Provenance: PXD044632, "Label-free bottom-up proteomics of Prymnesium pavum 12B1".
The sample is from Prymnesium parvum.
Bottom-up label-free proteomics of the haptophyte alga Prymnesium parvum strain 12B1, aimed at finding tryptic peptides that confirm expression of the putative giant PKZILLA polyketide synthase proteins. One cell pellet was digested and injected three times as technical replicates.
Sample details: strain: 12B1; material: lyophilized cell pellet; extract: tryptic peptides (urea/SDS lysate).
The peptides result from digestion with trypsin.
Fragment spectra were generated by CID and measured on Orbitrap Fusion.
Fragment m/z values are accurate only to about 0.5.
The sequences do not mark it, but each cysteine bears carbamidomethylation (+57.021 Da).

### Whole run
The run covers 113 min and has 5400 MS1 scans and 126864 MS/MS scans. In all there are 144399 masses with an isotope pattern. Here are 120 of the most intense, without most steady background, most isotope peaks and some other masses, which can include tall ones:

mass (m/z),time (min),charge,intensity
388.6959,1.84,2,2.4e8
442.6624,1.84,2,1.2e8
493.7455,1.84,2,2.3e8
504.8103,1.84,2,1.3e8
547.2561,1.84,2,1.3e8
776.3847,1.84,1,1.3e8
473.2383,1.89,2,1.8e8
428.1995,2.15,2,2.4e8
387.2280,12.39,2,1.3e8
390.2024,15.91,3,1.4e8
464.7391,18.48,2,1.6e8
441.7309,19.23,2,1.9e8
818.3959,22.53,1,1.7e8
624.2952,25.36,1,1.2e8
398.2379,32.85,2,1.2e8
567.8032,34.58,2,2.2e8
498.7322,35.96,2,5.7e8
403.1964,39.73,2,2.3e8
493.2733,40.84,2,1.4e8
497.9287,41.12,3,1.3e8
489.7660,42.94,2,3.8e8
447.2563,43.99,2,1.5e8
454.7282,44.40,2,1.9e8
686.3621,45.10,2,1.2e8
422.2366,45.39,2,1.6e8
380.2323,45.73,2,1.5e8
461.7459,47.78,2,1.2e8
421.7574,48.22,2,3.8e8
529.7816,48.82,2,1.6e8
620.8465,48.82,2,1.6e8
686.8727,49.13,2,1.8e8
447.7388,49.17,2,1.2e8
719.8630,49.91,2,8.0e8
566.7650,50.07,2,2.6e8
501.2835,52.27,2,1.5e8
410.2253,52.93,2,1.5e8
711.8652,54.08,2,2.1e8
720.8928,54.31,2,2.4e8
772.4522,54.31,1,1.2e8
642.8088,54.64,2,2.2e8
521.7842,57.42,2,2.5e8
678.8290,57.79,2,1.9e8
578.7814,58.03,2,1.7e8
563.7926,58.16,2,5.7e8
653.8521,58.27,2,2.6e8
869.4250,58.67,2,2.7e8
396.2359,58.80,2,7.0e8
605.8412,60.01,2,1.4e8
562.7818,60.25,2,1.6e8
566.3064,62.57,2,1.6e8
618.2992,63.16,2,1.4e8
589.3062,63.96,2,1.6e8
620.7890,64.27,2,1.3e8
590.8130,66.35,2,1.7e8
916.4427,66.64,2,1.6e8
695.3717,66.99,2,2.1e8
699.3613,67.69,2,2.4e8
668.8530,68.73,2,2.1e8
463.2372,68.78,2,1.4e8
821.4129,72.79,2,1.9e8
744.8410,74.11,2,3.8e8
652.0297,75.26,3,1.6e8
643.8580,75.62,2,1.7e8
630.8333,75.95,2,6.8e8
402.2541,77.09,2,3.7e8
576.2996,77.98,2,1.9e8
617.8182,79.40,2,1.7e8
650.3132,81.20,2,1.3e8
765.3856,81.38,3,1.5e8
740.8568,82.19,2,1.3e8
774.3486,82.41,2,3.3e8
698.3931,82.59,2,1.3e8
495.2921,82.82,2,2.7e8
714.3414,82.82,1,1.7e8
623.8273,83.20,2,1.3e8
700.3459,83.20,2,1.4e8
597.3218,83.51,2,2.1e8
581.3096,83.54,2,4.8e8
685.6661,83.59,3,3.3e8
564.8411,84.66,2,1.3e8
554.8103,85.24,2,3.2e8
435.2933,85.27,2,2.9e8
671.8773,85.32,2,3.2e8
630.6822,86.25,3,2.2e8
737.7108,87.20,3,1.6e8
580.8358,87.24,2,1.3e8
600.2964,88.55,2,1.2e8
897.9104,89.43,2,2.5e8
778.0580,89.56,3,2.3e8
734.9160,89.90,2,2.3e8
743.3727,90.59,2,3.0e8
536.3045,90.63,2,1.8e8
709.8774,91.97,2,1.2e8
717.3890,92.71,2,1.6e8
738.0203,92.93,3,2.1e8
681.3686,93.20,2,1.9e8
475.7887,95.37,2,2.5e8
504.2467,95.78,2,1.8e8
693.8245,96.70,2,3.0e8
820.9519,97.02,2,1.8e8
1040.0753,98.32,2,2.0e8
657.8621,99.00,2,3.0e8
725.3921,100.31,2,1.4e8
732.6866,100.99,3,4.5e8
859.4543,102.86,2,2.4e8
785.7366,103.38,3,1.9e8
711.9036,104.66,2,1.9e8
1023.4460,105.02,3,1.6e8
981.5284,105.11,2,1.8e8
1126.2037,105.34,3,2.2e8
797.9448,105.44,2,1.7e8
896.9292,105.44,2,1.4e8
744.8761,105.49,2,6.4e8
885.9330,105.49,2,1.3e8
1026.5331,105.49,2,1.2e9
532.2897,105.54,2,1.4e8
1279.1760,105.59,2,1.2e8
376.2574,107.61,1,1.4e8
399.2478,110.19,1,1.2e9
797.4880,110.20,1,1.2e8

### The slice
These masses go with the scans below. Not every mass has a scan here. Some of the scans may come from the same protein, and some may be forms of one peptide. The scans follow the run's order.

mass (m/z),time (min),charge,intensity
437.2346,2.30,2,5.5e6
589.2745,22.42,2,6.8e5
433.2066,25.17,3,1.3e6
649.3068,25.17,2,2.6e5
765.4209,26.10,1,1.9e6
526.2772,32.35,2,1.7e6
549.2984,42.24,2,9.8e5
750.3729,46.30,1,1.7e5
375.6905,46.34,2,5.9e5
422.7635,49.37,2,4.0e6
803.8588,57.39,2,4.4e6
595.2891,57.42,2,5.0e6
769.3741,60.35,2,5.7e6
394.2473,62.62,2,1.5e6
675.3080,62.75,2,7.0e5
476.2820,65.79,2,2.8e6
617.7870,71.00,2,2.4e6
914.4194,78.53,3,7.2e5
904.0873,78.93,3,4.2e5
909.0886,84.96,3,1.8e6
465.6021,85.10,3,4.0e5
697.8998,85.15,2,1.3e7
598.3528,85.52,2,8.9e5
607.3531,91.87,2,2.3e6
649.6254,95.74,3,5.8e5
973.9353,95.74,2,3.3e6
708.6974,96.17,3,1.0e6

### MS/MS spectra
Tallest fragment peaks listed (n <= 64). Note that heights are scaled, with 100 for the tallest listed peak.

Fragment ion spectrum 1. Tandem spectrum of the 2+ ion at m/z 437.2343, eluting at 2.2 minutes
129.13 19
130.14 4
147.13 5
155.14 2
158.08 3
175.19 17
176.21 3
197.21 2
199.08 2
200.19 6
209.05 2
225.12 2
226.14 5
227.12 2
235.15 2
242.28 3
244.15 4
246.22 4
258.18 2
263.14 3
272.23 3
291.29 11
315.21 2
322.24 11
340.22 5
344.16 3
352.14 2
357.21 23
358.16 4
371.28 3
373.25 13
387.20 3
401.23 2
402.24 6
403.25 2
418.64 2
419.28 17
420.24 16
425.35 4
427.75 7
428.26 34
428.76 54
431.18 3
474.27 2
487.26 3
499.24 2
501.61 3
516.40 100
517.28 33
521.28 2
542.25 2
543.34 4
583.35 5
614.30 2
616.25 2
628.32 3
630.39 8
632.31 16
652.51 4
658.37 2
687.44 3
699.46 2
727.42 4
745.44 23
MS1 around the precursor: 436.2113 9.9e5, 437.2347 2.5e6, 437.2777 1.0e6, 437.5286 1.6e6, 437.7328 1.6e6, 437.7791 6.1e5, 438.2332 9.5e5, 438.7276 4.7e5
First choice: KLDPESGK
Match confidence: secure, 99%
Source protein: Ferredoxin--nitrite reductase, chloroplastic (AB1Y20_004709, A0AB34IXA9)
Peak labels:
ion	m/z
y(1)-H2O	129.13
y(1)	147.13
b(2)-NH3	225.12
b(2)	242.28
y(3)	291.29
b(3)-NH3	340.22
b(3)	357.21
b(3) isotope	358.16
y(7)^2+	373.25
y(4)-H2O	402.24
y(4)	420.24
parent-H2O^2+	428.26
y(5)-H2O	499.24
y(5)	517.28
b(5)	583.35
y(6)-H2O	614.30
y(6)	632.31
y(7)	745.44

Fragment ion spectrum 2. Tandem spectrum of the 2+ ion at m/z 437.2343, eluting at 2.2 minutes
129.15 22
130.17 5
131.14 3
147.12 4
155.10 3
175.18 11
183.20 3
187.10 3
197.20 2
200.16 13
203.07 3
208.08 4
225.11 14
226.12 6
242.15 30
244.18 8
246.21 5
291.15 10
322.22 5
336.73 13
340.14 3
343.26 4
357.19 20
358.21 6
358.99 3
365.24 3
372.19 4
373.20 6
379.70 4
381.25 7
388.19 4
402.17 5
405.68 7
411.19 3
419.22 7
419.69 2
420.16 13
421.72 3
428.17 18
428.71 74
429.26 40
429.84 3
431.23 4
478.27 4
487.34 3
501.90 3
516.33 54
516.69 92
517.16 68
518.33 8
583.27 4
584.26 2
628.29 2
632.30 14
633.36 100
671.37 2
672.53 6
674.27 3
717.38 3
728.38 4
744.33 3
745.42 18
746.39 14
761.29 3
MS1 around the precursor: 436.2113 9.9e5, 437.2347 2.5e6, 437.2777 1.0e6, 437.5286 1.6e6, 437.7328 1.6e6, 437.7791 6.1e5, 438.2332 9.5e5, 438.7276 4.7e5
The same precursor as scan 1 and at about the same time. The peaks in common include scan 1's b(3), b(5), y(1), y(3), y(4), y(5), y(6) and y(7).
First choice: KLDPESGK
Match confidence: secure, 99%
Source protein: Ferredoxin--nitrite reductase, chloroplastic (AB1Y20_004709, A0AB34IXA9)
Peak labels:
ion	m/z
y(1)-H2O	129.15
y(1)	147.12
y(2)-NH3	187.10
b(2)-NH3	225.11
b(2)	242.15
y(3)	291.15
b(3)-NH3	340.14
b(3)	357.19
b(3) isotope	358.21
y(4)-H2O	402.17
y(4)	420.16
parent-H2O^2+	428.17
y(5)	517.16
y(5) isotope	518.33
b(5)	583.27
y(6)	632.30
y(7)-NH3	728.38
y(7)	745.42

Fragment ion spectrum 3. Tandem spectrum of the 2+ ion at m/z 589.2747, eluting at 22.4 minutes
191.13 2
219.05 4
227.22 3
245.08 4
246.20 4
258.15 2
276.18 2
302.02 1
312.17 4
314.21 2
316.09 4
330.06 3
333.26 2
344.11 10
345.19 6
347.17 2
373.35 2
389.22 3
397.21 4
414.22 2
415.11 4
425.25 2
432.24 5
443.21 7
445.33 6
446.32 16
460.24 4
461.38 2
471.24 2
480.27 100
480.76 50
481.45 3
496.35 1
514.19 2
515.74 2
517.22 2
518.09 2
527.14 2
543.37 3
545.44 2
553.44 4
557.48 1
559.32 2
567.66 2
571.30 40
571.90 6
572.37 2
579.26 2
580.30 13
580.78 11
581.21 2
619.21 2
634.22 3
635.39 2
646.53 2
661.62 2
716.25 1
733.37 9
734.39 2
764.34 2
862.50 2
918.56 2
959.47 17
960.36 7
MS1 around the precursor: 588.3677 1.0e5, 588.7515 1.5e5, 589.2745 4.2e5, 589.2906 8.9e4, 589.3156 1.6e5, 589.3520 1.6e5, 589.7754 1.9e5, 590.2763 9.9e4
First choice: FAPESSNPSNK
Match confidence: secure, 99%
Source protein: L-ascorbate peroxidase (AB1Y20_022242, A0AB34JI96)
Peak labels:
ion	m/z
b(2)	219.05
b(3)	316.09
y(3)-H2O	330.06
y(9)^2+	480.27
parent-H2O^2+	580.30
y(6)	646.53
y(7) or b(7)	733.37
y(9)	959.47
y(9) isotope	960.36

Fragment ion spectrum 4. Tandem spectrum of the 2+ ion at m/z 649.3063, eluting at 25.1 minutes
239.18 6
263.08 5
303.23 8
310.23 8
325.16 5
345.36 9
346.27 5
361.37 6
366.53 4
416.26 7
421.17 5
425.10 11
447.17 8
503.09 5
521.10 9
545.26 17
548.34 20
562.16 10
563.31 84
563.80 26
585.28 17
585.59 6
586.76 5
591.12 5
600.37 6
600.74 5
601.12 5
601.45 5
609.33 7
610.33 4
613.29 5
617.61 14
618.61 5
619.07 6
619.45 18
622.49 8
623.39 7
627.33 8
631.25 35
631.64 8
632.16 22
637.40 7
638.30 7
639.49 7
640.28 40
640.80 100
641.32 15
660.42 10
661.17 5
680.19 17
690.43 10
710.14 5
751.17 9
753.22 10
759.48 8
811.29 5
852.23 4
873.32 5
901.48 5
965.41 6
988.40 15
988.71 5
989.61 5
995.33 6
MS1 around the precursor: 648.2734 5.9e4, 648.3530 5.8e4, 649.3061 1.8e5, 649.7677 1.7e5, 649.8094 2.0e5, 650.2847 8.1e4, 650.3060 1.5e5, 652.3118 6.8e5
First choice: TAHDNVDELQR
Match confidence: secure, 99%
Source protein: C2 domain-containing protein (AB1Y20_005432, A0AB34J675)
Peak labels:
ion	m/z
y(2)	303.23
b(3)	310.23
y(3)	416.26
b(4)	425.10
b(5)-H2O	521.10
y(4)	545.26
b(10)^2+	562.16
y(9)^2+	563.31
parent-H2O^2+	640.28
y(5)	660.42
b(7)	753.22
y(6)	759.48
y(7)	873.32
y(8)	988.40
b(9)	995.33

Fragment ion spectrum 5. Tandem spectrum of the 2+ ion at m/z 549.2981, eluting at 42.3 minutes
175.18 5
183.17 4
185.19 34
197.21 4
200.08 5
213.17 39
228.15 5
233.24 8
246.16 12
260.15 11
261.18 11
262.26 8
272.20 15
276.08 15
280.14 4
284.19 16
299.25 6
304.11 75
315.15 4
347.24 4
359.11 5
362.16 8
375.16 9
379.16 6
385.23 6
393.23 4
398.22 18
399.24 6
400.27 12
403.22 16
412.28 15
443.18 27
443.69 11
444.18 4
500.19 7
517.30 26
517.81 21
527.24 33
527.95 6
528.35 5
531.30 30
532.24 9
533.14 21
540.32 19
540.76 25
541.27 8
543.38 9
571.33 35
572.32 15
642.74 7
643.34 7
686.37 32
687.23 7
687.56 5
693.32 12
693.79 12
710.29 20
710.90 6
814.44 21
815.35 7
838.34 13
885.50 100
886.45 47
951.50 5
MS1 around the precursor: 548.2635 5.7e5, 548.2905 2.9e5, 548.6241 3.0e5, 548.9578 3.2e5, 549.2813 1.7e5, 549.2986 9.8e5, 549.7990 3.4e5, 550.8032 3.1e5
First choice: LVAQEPDVAR
Match confidence: probable, 90%
Source protein: L-ascorbate peroxidase (AB1Y20_022242, A0AB34JI96)
Peak labels:
ion	m/z
y(1)	175.18
a(2)	185.19
b(2)	213.17
y(2)-H2O	228.15
y(2)	246.16
b(3)	284.19
b(4)	412.28
y(8)^2+ or y(4)-NH3	443.18
y(6)	686.37
y(6) isotope	687.23
y(7)	814.44
y(7) isotope	815.35
y(8)	885.50
y(8) isotope	886.45

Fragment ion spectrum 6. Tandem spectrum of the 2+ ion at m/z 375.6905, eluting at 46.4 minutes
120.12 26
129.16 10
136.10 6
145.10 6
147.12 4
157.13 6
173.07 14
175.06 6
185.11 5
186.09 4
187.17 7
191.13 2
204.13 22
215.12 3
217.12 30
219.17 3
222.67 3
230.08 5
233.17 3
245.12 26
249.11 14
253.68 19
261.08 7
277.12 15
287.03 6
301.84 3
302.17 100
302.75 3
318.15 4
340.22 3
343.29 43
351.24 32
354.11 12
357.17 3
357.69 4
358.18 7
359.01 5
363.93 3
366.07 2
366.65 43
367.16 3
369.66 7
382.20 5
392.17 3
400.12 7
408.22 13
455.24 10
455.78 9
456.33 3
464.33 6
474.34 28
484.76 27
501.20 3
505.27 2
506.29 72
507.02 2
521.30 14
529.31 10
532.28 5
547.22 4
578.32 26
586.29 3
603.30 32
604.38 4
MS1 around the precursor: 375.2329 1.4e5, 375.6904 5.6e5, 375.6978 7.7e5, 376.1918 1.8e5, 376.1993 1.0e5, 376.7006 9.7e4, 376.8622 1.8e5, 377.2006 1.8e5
First choice: DGGGLFGK
Match confidence: secure, 99%
Source protein: C2 domain-containing protein (AB1Y20_005432, A0AB34J675)
Peak labels:
ion	m/z
immonium F	120.12
y(1)-H2O	129.16
a(2)	145.10
y(1)	147.12
b(2)	173.07
y(2)	204.13
b(3)	230.08
b(4)	287.03
y(3)	351.24
parent-H2O^2+	366.65
b(5)-H2O	382.20
b(5)	400.12
y(4)	464.33
y(5)	521.30
b(6)-H2O	529.31
b(6)	547.22
y(6)	578.32
b(7)-H2O	586.29

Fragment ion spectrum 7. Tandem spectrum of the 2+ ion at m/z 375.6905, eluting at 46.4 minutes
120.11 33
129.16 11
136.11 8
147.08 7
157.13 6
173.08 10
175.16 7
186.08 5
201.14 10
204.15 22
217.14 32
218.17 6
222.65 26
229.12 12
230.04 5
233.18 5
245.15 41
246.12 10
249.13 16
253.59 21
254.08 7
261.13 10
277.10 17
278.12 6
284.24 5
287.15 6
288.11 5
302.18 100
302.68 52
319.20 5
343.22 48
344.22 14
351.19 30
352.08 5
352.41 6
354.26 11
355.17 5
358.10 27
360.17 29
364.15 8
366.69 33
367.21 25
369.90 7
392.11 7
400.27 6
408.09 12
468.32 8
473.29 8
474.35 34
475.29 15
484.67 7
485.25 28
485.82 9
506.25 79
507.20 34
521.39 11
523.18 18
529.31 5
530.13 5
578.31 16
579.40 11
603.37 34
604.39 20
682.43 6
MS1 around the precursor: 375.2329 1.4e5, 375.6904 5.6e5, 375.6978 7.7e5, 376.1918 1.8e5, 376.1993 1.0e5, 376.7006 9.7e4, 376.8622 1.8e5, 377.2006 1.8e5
Same precursor as scan 6 and at about the same time. Shared peaks include that scan's b(2), b(4), b(5), y(1), y(2), y(3), y(5) and y(6).
First choice: DGGGLFGK
Match confidence: secure, 99%
Source protein: C2 domain-containing protein (AB1Y20_005432, A0AB34J675)
Peak labels:
ion	m/z
immonium F	120.11
y(1)-H2O	129.16
y(1)	147.08
b(2)	173.08
y(2)-H2O	186.08
y(2)	204.15
y(5)^2+	261.13
b(4)	287.15
y(3)	351.19
y(3) isotope	352.08
parent-H2O^2+	366.69
b(5)	400.27
y(5)	521.39
b(6)-H2O	529.31
y(6)	578.31

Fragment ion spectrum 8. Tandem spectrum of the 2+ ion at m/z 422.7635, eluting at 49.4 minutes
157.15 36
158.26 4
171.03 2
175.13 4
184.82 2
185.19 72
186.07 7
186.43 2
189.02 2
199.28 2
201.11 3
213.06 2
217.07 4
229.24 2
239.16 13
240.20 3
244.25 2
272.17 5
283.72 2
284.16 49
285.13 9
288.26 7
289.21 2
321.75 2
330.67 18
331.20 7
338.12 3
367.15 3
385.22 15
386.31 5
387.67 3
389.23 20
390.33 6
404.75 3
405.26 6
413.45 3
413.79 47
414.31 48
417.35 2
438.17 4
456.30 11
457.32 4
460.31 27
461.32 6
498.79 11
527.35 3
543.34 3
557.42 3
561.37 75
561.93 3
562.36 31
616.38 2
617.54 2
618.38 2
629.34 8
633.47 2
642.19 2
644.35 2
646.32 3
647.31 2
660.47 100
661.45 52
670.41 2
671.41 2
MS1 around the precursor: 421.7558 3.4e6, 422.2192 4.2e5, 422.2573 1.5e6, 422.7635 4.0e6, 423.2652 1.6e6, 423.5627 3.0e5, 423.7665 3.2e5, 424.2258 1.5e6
First choice: ALVTATLR
Match confidence: secure, 99%
Source protein: Ferredoxin--nitrite reductase, chloroplastic (AB1Y20_004709, A0AB34IXA9)
Peak labels:
ion	m/z
a(2) or y(1)-H2O	157.15
y(1)	175.13
b(2)	185.19
b(3)	284.16
y(2)	288.26
y(6)^2+	330.67
b(4)-H2O	367.15
b(4)	385.22
b(4) isotope	386.31
y(3)	389.23
y(3) isotope	390.33
parent-H2O^2+	413.79
b(5)	456.30
b(5) isotope	457.32
y(4)	460.31
y(4) isotope	461.32
y(5)-H2O	543.34
b(6)	557.42
y(5)	561.37
y(6)	660.47
y(6) isotope	661.45
b(7)	670.41

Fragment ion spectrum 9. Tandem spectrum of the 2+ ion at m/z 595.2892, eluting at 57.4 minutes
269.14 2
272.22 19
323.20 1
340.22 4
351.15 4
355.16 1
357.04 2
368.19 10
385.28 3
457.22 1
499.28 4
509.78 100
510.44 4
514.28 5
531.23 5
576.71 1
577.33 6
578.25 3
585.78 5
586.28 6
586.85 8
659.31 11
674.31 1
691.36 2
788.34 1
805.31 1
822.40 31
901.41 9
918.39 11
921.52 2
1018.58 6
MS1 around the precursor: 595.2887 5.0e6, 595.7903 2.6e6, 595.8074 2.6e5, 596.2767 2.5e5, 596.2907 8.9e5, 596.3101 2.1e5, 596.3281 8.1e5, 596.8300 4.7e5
First choice: GNPVYCNLPR
Match confidence: secure, 99%
Source protein: Ferredoxin--nitrite reductase, chloroplastic (AB1Y20_004709, A0AB34IXA9)
Peak labels:
ion	m/z
b(3)	269.14
y(2)	272.22
a(4)	340.22
b(4)-NH3	351.15
b(4)	368.19
y(3)	385.28
y(4)	499.28
y(8)^2+	509.78
b(5)-NH3	514.28
b(5)	531.23
parent-H2O^2+	586.28
y(5)	659.31
b(6)-NH3	674.31
b(6)	691.36
b(7)-NH3	788.34
y(6)	822.40
b(8)-NH3	901.41
b(8)	918.39
y(7)	921.52
y(8)	1018.58

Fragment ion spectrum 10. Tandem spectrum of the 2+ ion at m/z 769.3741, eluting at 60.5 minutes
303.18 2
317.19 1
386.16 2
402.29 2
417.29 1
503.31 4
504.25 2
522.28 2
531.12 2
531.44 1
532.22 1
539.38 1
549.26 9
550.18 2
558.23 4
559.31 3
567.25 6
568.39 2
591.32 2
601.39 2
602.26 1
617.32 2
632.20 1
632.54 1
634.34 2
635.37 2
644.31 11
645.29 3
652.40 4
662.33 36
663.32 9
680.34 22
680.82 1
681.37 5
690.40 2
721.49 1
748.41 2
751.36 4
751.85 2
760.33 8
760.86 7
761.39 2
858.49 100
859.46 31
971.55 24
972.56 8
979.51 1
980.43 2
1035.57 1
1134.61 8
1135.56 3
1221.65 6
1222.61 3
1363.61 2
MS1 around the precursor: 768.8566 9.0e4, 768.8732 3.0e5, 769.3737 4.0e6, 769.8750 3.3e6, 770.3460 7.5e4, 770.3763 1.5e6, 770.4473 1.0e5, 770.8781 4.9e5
First choice: ASGTSYLPEETVQR
Match confidence: secure, 99%
Source protein: Ferredoxin--nitrite reductase, chloroplastic (AB1Y20_004709, A0AB34IXA9)
Peak labels:
ion	m/z
y(2)	303.18
b(5)-H2O	386.16
y(3)	402.29
y(4)	503.31
b(6)-H2O	549.26
b(6)-H2O isotope	550.18
b(6)	567.25
b(6) isotope	568.39
a(7)	652.40
b(7)	680.34
parent-H2O^2+	760.33
y(7)	858.49
y(7) isotope	859.46
y(8)	971.55
y(8) isotope	972.56
y(9)	1134.61
y(9) isotope	1135.56
y(10)	1221.65
y(10) isotope	1222.61

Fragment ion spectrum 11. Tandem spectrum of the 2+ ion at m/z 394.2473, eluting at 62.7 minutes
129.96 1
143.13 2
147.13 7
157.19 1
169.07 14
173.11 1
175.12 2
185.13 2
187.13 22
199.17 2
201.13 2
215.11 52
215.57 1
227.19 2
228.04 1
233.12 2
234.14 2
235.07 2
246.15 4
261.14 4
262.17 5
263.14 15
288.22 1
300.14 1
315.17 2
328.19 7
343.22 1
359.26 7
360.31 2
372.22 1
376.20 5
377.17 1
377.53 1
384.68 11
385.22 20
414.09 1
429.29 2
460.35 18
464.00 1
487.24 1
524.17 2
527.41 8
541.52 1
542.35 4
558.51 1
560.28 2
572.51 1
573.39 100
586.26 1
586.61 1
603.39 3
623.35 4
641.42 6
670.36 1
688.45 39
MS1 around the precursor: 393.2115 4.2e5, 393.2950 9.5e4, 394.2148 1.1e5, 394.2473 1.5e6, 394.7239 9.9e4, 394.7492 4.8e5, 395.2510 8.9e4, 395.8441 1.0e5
First choice: VDLTLVK
Match confidence: secure, 99%
Source protein: C2 domain-containing protein (AB1Y20_005432, A0AB34J675)
Peak labels:
ion	m/z
y(1)	147.13
a(2)	187.13
b(2)	215.11
y(2)	246.15
b(3)	328.19
y(3)	359.26
y(3) isotope	360.31
parent-H2O^2+	385.22
y(4)	460.35
b(5)	542.35
y(5)	573.39
b(6)-H2O	623.35
b(6)	641.42
y(6)	688.45

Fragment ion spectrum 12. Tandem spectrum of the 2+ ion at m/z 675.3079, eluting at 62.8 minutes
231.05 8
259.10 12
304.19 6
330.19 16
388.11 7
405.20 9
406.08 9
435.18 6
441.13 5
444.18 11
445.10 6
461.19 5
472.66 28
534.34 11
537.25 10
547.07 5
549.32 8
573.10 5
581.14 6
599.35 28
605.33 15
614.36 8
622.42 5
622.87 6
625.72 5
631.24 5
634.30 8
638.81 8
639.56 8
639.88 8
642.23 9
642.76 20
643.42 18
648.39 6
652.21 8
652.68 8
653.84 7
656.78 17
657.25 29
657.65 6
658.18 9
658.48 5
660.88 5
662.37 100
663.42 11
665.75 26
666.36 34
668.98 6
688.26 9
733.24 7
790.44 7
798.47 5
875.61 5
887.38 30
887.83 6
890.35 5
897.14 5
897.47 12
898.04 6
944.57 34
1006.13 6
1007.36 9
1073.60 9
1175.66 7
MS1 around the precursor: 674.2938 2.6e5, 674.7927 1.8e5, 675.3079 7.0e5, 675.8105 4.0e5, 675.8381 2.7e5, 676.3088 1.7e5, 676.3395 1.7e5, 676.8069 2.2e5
First choice: EFEGPGAGAEMVR
Match confidence: secure, 99%
Source protein: C2 domain-containing protein (AB1Y20_005432, A0AB34J675)
Peak labels:
ion	m/z
b(2)-H2O	259.10
y(3)	405.20
a(4)	435.18
y(9)^2+	444.18
y(10)^2+	472.66
y(4)	534.34
y(11)^2+	537.25
b(6)-H2O	599.35
y(5)	605.33
y(6)	662.37
y(6) isotope	663.42
parent-H2O^2+	666.36
b(7)	688.26
y(7)	733.24
y(8)	790.44
b(9)-H2O	798.47
y(9)	887.38
y(10)	944.57
y(11)	1073.60
b(12)	1175.66

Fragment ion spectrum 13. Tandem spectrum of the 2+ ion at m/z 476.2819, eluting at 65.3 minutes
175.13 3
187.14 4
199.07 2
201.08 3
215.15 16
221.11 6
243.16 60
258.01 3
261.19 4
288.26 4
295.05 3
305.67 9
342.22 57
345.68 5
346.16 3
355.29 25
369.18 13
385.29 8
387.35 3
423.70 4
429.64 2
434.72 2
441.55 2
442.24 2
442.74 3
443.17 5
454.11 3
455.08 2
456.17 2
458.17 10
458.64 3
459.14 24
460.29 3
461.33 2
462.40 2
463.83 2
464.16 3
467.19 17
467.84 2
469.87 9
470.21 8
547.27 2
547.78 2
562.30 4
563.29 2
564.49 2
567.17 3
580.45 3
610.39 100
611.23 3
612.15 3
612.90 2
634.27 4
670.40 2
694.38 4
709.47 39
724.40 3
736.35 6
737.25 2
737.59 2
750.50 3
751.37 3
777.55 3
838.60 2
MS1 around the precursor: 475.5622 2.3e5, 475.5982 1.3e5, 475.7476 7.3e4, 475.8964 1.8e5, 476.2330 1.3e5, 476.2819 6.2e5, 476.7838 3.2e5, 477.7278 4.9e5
First choice: IEVPQPLR
Match confidence: secure, 99%
Source protein: Ferredoxin--nitrite reductase, chloroplastic (AB1Y20_004709, A0AB34IXA9)
Peak labels:
ion	m/z
y(1)	175.13
a(2)	215.15
b(2)	243.16
y(2)	288.26
y(5)^2+	305.67
b(3)	342.22
y(6)^2+	355.29
y(3)	385.29
parent-H2O^2+	467.19
y(5)	610.39
y(5) isotope	611.23
y(6)	709.47
b(7)	777.55
y(7)	838.60

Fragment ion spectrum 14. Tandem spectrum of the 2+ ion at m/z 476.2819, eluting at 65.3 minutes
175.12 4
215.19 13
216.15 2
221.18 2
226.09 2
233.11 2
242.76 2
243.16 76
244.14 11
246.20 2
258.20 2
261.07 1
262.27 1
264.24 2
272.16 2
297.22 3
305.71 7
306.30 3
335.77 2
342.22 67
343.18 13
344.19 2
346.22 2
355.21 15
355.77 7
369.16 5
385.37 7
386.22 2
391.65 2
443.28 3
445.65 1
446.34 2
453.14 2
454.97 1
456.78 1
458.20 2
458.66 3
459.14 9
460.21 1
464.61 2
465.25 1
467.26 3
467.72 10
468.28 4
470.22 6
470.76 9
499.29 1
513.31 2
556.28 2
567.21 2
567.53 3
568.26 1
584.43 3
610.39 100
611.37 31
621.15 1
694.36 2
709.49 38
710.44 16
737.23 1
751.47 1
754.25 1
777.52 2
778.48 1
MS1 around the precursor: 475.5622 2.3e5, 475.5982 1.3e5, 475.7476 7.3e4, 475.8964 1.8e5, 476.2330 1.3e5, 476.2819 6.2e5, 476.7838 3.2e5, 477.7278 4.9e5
Same precursor as scan 13 and at about the same time. Shared peaks include scan 13's b(3), b(7), y(1), y(3), y(5), y(5)^2+, y(6) and y(6)^2+.
First choice: IEVPQPLR
Match confidence: secure, 98%
Source protein: Ferredoxin--nitrite reductase, chloroplastic (AB1Y20_004709, A0AB34IXA9)
Peak labels:
ion	m/z
y(1)	175.12
a(2)	215.19
b(2)	243.16
y(5)^2+	305.71
b(3)	342.22
y(6)^2+	355.21
y(3)	385.37
y(3) isotope	386.22
parent-H2O^2+	467.26
b(5)	567.21
y(5)	610.39
y(5) isotope	611.37
y(6)	709.49
y(6) isotope	710.44
b(7)	777.52
b(7) isotope	778.48

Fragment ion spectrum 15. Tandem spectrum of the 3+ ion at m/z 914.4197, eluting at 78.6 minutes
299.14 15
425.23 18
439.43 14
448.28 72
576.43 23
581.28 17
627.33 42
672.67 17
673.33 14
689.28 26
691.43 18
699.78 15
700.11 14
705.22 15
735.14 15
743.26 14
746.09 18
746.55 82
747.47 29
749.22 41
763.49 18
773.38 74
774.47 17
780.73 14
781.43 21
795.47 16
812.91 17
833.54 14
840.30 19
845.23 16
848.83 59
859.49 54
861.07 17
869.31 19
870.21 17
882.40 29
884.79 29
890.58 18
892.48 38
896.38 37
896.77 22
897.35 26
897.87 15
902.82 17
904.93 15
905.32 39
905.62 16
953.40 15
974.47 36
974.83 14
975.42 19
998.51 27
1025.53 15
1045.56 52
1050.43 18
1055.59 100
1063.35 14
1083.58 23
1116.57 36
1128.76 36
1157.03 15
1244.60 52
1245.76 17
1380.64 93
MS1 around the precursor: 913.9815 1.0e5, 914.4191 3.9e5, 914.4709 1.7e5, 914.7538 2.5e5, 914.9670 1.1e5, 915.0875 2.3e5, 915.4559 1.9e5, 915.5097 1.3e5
First choice: IHWTGCPNSCGQVQAADIGLM[Oxidation]GGPAK
Match confidence: probable, 90%
Source protein: Ferredoxin--nitrite reductase, chloroplastic (AB1Y20_004709, A0AB34IXA9)
Peak labels:
ion	m/z
y(6)	576.43
y(14)^2+	672.67
y(7)	689.28
b(12)^2+	699.78
y(8)	746.55
y(8) isotope	747.47
b(13)^2+	749.22
y(17)^2+	845.23
b(15)^2+	848.83
y(9)	859.49
y(10)	974.47
b(18)^2+	998.51
y(11)	1045.56
b(20)^2+	1083.58
y(12)	1116.57
b(21)^2+	1157.03
y(13)	1244.60
y(13) isotope	1245.76
b(12)-H2O	1380.64

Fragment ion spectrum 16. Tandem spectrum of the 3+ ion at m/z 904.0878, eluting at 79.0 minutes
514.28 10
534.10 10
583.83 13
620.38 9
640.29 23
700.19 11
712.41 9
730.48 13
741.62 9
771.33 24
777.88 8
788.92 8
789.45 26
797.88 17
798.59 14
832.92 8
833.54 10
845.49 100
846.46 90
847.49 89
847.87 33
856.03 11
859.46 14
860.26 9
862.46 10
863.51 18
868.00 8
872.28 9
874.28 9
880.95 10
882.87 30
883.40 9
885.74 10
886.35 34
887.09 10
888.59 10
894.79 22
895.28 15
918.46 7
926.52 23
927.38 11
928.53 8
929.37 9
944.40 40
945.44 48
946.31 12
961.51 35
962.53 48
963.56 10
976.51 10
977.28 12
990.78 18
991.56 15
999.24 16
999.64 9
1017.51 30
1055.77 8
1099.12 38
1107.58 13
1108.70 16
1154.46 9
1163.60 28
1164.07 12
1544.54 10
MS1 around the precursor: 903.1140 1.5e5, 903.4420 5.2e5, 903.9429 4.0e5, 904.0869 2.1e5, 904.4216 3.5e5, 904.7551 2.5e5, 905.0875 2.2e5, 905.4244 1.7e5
First choice: VDAVESEESAPEGMLPGAHSTAQELR
Match confidence: probable, 90%
Source protein: L-ascorbate peroxidase (AB1Y20_022242, A0AB34JI96)
Peak labels:
ion	m/z
b(5)	514.28
y(11)^2+	583.83
y(12)^2+	640.29
b(7)-H2O	712.41
b(7)	730.48
y(24)^3+	832.92
y(16)^2+	847.87
b(8)	859.46
y(17)^2+	882.87
b(18)^2+	885.74
a(9)	918.46
y(18)^2+	926.52
b(10)	1017.51
y(20)^2+	1055.77
y(21)^2+	1099.12
y(22)^2+	1163.60
b(15)	1544.54

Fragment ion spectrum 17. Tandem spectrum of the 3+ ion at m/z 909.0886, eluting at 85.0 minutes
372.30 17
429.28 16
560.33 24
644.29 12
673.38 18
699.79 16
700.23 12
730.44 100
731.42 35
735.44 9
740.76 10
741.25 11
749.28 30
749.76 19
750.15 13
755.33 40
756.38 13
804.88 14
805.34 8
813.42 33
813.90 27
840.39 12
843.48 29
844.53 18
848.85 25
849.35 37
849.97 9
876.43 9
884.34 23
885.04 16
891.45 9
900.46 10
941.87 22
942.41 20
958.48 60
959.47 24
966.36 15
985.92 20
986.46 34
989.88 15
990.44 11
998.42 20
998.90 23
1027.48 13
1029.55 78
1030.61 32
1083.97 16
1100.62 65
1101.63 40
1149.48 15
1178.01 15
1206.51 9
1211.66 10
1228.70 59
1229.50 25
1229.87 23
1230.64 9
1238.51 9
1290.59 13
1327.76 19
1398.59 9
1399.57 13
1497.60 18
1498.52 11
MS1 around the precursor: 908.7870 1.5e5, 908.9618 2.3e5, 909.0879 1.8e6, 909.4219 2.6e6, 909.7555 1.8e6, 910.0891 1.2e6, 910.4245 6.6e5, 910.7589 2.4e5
Compared with scan 15, this peptide measures about 15.99 Da lighter. Recurring here: that scan's b(12)^2+, b(13)^2+, b(18)^2+ and b(20)^2+. Shifted by that mass: scan 15's y(6) to 560.33, y(7) to 673.38, y(8) to 730.44, y(9) to 843.48, y(10) to 958.48.
First choice: IHWTGCPNSCGQVQAADIGLMGGPAK
Match confidence: secure, 99%
Source protein: Ferredoxin--nitrite reductase, chloroplastic (AB1Y20_004709, A0AB34IXA9)
Peak labels:
ion	m/z
y(4)	372.30
y(5)	429.28
y(6)	560.33
y(7)	673.38
b(12)^2+	699.79
y(8)	730.44
y(8) isotope	731.42
b(13)^2+	749.28
b(6)	755.33
b(6) isotope	756.38
b(14)-NH3^2+	805.34
b(14)^2+	813.42
y(9)	843.48
y(9) isotope	844.53
b(15)^2+	849.35
b(16)^2+	884.34
b(17)^2+	941.87
y(10)	958.48
y(10) isotope	959.47
b(8)	966.36
y(20)^2+	986.46
b(18)^2+	998.42
y(11)	1029.55
y(11) isotope	1030.61
b(20)^2+	1083.97
y(12)	1100.62
y(12) isotope	1101.63
b(22)^2+	1178.01
b(23)^2+	1206.51
y(13)-NH3	1211.66
y(13)	1228.70
y(14)	1327.76
b(12)	1398.59
b(13)	1497.60
b(13) isotope	1498.52

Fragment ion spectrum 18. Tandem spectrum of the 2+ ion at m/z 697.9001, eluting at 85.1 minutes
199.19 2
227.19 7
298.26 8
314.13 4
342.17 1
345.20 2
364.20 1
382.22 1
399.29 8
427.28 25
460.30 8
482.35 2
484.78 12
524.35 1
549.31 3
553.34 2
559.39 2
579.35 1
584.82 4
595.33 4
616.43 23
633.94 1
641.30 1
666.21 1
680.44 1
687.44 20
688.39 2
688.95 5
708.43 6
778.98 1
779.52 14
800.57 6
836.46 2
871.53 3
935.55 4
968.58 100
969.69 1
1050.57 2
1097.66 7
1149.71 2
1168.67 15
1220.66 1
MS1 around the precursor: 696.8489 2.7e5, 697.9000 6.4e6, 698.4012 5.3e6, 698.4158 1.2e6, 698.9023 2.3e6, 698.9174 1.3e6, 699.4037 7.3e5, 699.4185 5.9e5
First choice: LLAEPALAGVDVAR
Match confidence: secure, 99%
Source protein: Ferredoxin--nitrite reductase, chloroplastic (AB1Y20_004709, A0AB34IXA9)
Peak labels:
ion	m/z
a(2)	199.19
b(2)	227.19
b(3)	298.26
y(3)	345.20
a(4)	399.29
b(4)	427.28
y(4)	460.30
y(10)^2+	484.78
b(5)	524.35
y(11)^2+	549.31
y(5)	559.39
y(12)^2+	584.82
b(6)	595.33
y(6)	616.43
y(7)	687.44
y(7) isotope	688.39
parent-H2O^2+	688.95
b(7)	708.43
b(8)	779.52
y(8)	800.57
y(9)	871.53
b(10)	935.55
y(10)	968.58
y(10) isotope	969.69
b(11)	1050.57
y(11)	1097.66
b(12)	1149.71
y(12)	1168.67

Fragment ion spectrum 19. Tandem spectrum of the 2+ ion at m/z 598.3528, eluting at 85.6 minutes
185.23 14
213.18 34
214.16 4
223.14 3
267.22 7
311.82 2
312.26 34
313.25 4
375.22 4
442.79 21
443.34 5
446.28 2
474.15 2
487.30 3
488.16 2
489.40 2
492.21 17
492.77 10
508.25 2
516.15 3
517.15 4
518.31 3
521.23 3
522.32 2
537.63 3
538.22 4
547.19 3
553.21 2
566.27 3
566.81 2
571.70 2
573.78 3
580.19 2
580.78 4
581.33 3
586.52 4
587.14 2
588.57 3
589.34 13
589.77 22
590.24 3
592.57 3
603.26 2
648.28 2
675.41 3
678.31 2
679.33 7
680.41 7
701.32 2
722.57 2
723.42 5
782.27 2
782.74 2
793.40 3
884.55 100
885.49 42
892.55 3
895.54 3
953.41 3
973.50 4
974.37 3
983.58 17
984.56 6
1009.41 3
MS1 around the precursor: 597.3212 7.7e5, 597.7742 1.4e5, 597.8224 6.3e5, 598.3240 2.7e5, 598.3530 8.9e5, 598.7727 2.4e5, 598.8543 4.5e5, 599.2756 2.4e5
First choice: LVVPLAEVAER
Match confidence: secure, 99%
Source protein: Ribosomal RNA-processing protein 1 homolog (AB1Y20_018773, A0AB34JSD1)
Peak labels:
ion	m/z
a(2)	185.23
b(2)	213.18
b(3)	312.26
y(3)	375.22
y(8)^2+	442.79
y(9)^2+	492.21
parent-H2O^2+	589.34
y(5)	603.26
b(7)	722.57
y(8)	884.55
y(8) isotope	885.49
b(9)	892.55
y(9)	983.58
y(9) isotope	984.56

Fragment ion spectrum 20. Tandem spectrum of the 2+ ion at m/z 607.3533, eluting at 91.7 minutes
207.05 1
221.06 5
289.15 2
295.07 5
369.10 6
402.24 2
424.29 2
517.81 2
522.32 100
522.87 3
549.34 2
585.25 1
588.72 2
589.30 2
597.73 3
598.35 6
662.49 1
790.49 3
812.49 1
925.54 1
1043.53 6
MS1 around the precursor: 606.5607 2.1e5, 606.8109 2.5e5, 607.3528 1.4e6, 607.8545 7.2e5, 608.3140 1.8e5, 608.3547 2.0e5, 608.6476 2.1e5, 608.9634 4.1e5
First choice: AVPGVQIFIGGR
Match confidence: secure, 99%
Source protein: Ferredoxin--nitrite reductase, chloroplastic (AB1Y20_004709, A0AB34IXA9)
Peak labels:
ion	m/z
y(3)	289.15
y(4)	402.24
b(5)	424.29
y(10)^2+	522.32
y(5)	549.34
parent-H2O^2+	598.35
y(7)	790.49
b(8)	812.49
b(9)	925.54
y(10)	1043.53

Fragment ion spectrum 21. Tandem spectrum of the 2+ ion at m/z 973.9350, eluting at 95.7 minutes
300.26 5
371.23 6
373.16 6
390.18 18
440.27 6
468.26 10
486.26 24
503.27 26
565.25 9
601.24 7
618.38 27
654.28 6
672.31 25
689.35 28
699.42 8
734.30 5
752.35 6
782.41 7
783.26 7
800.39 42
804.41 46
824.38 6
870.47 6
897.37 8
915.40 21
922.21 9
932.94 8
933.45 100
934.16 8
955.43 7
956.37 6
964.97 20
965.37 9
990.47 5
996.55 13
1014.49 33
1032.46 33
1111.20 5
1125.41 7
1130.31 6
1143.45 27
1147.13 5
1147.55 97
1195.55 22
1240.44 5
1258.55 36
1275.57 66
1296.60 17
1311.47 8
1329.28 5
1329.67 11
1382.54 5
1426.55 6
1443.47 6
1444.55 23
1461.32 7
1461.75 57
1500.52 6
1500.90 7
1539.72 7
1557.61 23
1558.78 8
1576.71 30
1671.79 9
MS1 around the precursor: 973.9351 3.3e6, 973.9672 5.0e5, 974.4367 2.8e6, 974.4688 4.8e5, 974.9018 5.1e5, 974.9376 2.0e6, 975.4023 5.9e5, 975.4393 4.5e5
First choice: AGELDWQDVEDADLNTR
Match confidence: secure, 99%
Source protein: Ferredoxin--nitrite reductase, chloroplastic (AB1Y20_004709, A0AB34IXA9)
Peak labels:
ion	m/z
b(4)	371.23
y(3)-NH3	373.16
y(3)	390.18
b(5)-H2O	468.26
b(5)	486.26
y(4)	503.27
y(10)-H2O^2+	565.25
y(5)-NH3	601.24
y(5)	618.38
b(6)-H2O	654.28
b(6)	672.31
y(6)	689.35
b(7)-H2O	782.41
b(7)	800.39
y(7)	804.41
b(8)-H2O	897.37
b(8)	915.40
y(8)	933.45
parent-H2O^2+	964.97
b(9)-H2O	996.55
b(9)	1014.49
y(9)	1032.46
b(10)-H2O	1125.41
b(10)	1143.45
y(10)	1147.55
b(11)-H2O	1240.44
b(11)	1258.55
y(11)	1275.57
b(12)-H2O	1311.47
b(12)	1329.67
b(13)-H2O	1426.55
b(13)	1444.55
y(12)	1461.75
b(14)-H2O	1539.72
b(14)	1557.61
y(13)	1576.71
b(15) or y(14)-H2O	1671.79

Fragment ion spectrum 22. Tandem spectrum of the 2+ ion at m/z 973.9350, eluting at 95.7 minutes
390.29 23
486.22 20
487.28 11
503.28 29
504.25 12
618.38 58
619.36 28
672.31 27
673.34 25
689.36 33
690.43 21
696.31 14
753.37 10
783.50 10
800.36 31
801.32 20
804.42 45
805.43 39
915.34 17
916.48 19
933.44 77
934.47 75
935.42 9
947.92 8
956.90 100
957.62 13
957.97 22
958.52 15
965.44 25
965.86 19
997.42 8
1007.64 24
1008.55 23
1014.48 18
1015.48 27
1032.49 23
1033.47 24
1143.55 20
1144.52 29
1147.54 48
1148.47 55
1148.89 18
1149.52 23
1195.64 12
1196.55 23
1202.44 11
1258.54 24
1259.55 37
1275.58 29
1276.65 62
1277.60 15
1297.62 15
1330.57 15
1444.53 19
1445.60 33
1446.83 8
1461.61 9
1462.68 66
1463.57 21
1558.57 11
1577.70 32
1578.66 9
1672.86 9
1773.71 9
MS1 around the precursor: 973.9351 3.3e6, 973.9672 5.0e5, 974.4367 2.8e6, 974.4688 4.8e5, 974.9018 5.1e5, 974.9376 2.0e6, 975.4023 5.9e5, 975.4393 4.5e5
Same precursor as scan 21 and at about the same time. Shared peaks include scan 21's y(5), y(6), y(7), y(8), y(9), y(10), y(11) and y(12).
First choice: AGELDWQDVEDADLNTR
Match confidence: secure, 99%
Source protein: Ferredoxin--nitrite reductase, chloroplastic (AB1Y20_004709, A0AB34IXA9)
Peak labels:
ion	m/z
y(3)	390.29
b(5)	486.22
y(4)	503.28
y(4) isotope	504.25
y(5)	618.38
y(5) isotope	619.36
b(6)	672.31
y(6)	689.36
b(7)	800.36
b(7) isotope	801.32
y(7)	804.42
b(8)	915.34
y(8)-NH3	916.48
y(8)	933.44
b(9)-NH3	997.42
b(9)	1014.48
y(9)-NH3	1015.48
y(9)	1032.49
b(10)	1143.55
y(10)	1147.54
b(11)	1258.54
y(11)	1275.58
b(13)	1444.53
y(12)	1461.61

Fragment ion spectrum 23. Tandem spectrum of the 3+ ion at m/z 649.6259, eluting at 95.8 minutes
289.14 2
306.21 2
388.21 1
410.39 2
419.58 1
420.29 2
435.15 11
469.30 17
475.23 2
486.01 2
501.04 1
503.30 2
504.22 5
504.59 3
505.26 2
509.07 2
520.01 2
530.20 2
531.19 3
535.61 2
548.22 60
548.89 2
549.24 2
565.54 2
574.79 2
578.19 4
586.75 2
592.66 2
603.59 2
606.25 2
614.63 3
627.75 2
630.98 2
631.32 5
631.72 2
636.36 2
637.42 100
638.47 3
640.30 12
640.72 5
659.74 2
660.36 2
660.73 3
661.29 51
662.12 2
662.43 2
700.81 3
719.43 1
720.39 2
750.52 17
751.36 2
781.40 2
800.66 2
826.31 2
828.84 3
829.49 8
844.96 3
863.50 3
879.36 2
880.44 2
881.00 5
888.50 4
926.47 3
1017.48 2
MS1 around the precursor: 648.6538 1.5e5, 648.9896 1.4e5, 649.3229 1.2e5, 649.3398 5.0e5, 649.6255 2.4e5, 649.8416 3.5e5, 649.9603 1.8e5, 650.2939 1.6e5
First choice: AGELDWQDVEDADLNTR
Match confidence: probable, 90%
Source protein: Ferredoxin--nitrite reductase, chloroplastic (AB1Y20_004709, A0AB34IXA9)
Peak labels:
ion	m/z
b(5)-NH3	469.30

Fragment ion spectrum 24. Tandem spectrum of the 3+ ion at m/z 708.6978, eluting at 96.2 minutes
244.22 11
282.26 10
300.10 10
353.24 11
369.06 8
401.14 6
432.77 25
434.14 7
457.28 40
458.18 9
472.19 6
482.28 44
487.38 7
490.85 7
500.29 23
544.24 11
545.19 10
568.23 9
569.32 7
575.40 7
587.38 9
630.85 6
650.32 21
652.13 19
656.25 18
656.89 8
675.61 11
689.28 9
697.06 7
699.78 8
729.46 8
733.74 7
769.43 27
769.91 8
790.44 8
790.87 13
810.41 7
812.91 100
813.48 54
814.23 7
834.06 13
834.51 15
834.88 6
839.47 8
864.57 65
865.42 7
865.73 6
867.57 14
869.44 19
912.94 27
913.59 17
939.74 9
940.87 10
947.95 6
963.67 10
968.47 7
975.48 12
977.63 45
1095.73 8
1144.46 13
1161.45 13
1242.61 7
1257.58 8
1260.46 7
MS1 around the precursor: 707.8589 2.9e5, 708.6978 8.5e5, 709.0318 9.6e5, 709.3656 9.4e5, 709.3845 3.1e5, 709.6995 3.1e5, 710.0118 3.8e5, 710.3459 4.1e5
First choice: VAESISCDIWVPATLHAVR
Match confidence: secure, 99%
Source protein: Ferredoxin--nitrite reductase, chloroplastic (AB1Y20_004709, A0AB34IXA9)
Peak labels:
ion	m/z
b(3)-H2O	282.26
b(3)	300.10
y(8)^2+	432.77
y(4)	482.28
b(5)	500.29
y(10)^2+	575.40
b(6)	587.38
b(11)^2+	630.85
y(17)^3+	652.13
y(12)^2+	689.28
y(13)^2+	769.43
y(14)^2+	812.91
y(8)	864.57
y(8) isotope	865.42
y(15)^2+	869.44
y(16)^2+	912.94
y(9)	963.67
y(17)-H2O^2+	968.47
b(9) or b(18)^2+	975.48
y(17)^2+	977.63
b(10)	1161.45
b(11)-H2O	1242.61
b(11)	1260.46

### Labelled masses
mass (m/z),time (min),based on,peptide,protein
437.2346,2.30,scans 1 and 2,KLDPESGK,"Ferredoxin--nitrite reductase, chloroplastic (A0AB34IXA9)"
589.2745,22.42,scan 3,FAPESSNPSNK,L-ascorbate peroxidase (A0AB34JI96)
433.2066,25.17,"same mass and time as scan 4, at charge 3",TAHDNVDELQR,C2 domain-containing protein (A0AB34J675)
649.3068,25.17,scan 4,TAHDNVDELQR,C2 domain-containing protein (A0AB34J675)
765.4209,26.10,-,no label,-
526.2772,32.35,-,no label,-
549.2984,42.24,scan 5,LVAQEPDVAR,L-ascorbate peroxidase (A0AB34JI96)
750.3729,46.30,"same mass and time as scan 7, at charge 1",DGGGLFGK,C2 domain-containing protein (A0AB34J675)
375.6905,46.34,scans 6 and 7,DGGGLFGK,C2 domain-containing protein (A0AB34J675)
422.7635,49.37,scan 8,ALVTATLR,"Ferredoxin--nitrite reductase, chloroplastic (A0AB34IXA9)"
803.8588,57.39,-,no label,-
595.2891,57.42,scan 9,GNPVYCNLPR,"Ferredoxin--nitrite reductase, chloroplastic (A0AB34IXA9)"
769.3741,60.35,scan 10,ASGTSYLPEETVQR,"Ferredoxin--nitrite reductase, chloroplastic (A0AB34IXA9)"
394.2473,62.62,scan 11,VDLTLVK,C2 domain-containing protein (A0AB34J675)
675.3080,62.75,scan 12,EFEGPGAGAEMVR,C2 domain-containing protein (A0AB34J675)
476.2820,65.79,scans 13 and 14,IEVPQPLR,"Ferredoxin--nitrite reductase, chloroplastic (A0AB34IXA9)"
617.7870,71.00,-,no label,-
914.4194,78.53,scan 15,IHWTGCPNSCGQVQAADIGLM[Oxidation]GGPAK,"Ferredoxin--nitrite reductase, chloroplastic (A0AB34IXA9)"
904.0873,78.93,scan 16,VDAVESEESAPEGMLPGAHSTAQELR,L-ascorbate peroxidase (A0AB34JI96)
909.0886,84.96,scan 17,IHWTGCPNSCGQVQAADIGLMGGPAK,"Ferredoxin--nitrite reductase, chloroplastic (A0AB34IXA9)"
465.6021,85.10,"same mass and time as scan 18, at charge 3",LLAEPALAGVDVAR,"Ferredoxin--nitrite reductase, chloroplastic (A0AB34IXA9)"
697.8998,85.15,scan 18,LLAEPALAGVDVAR,"Ferredoxin--nitrite reductase, chloroplastic (A0AB34IXA9)"
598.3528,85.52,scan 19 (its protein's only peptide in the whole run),LVVPLAEVAER,Ribosomal RNA-processing protein 1 homolog (A0AB34JSD1) (rests on one peptide)
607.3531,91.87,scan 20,AVPGVQIFIGGR,"Ferredoxin--nitrite reductase, chloroplastic (A0AB34IXA9)"
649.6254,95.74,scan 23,AGELDWQDVEDADLNTR,"Ferredoxin--nitrite reductase, chloroplastic (A0AB34IXA9)"
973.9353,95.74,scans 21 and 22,AGELDWQDVEDADLNTR,"Ferredoxin--nitrite reductase, chloroplastic (A0AB34IXA9)"
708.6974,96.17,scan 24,VAESISCDIWVPATLHAVR,"Ferredoxin--nitrite reductase, chloroplastic (A0AB34IXA9)"

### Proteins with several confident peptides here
- Scans 1, 2, 8, 9, 10, 13, 14, 15, 17, 18, 20, 21, 22, 23 and 24: 10 peptides of Ferredoxin--nitrite reductase, chloroplastic (AB1Y20_004709, A0AB34IXA9). These scans cover residues 62-75, 107-123, 253-262, 311-337, 369-382, 513-554 and 557-568 of its 608 residues.
- Scans 3, 5 and 16: 3 peptides of L-ascorbate peroxidase (AB1Y20_022242, A0AB34JI96). These scans cover residues 858-868, 916-941 and 1582-1591 of its 2704 residues.
- Scans 4, 6, 7, 11 and 12: 4 peptides of C2 domain-containing protein (AB1Y20_005432, A0AB34J675). These scans cover residues 12-18, 26-33, 518-528 and 543-555 of its 588 residues.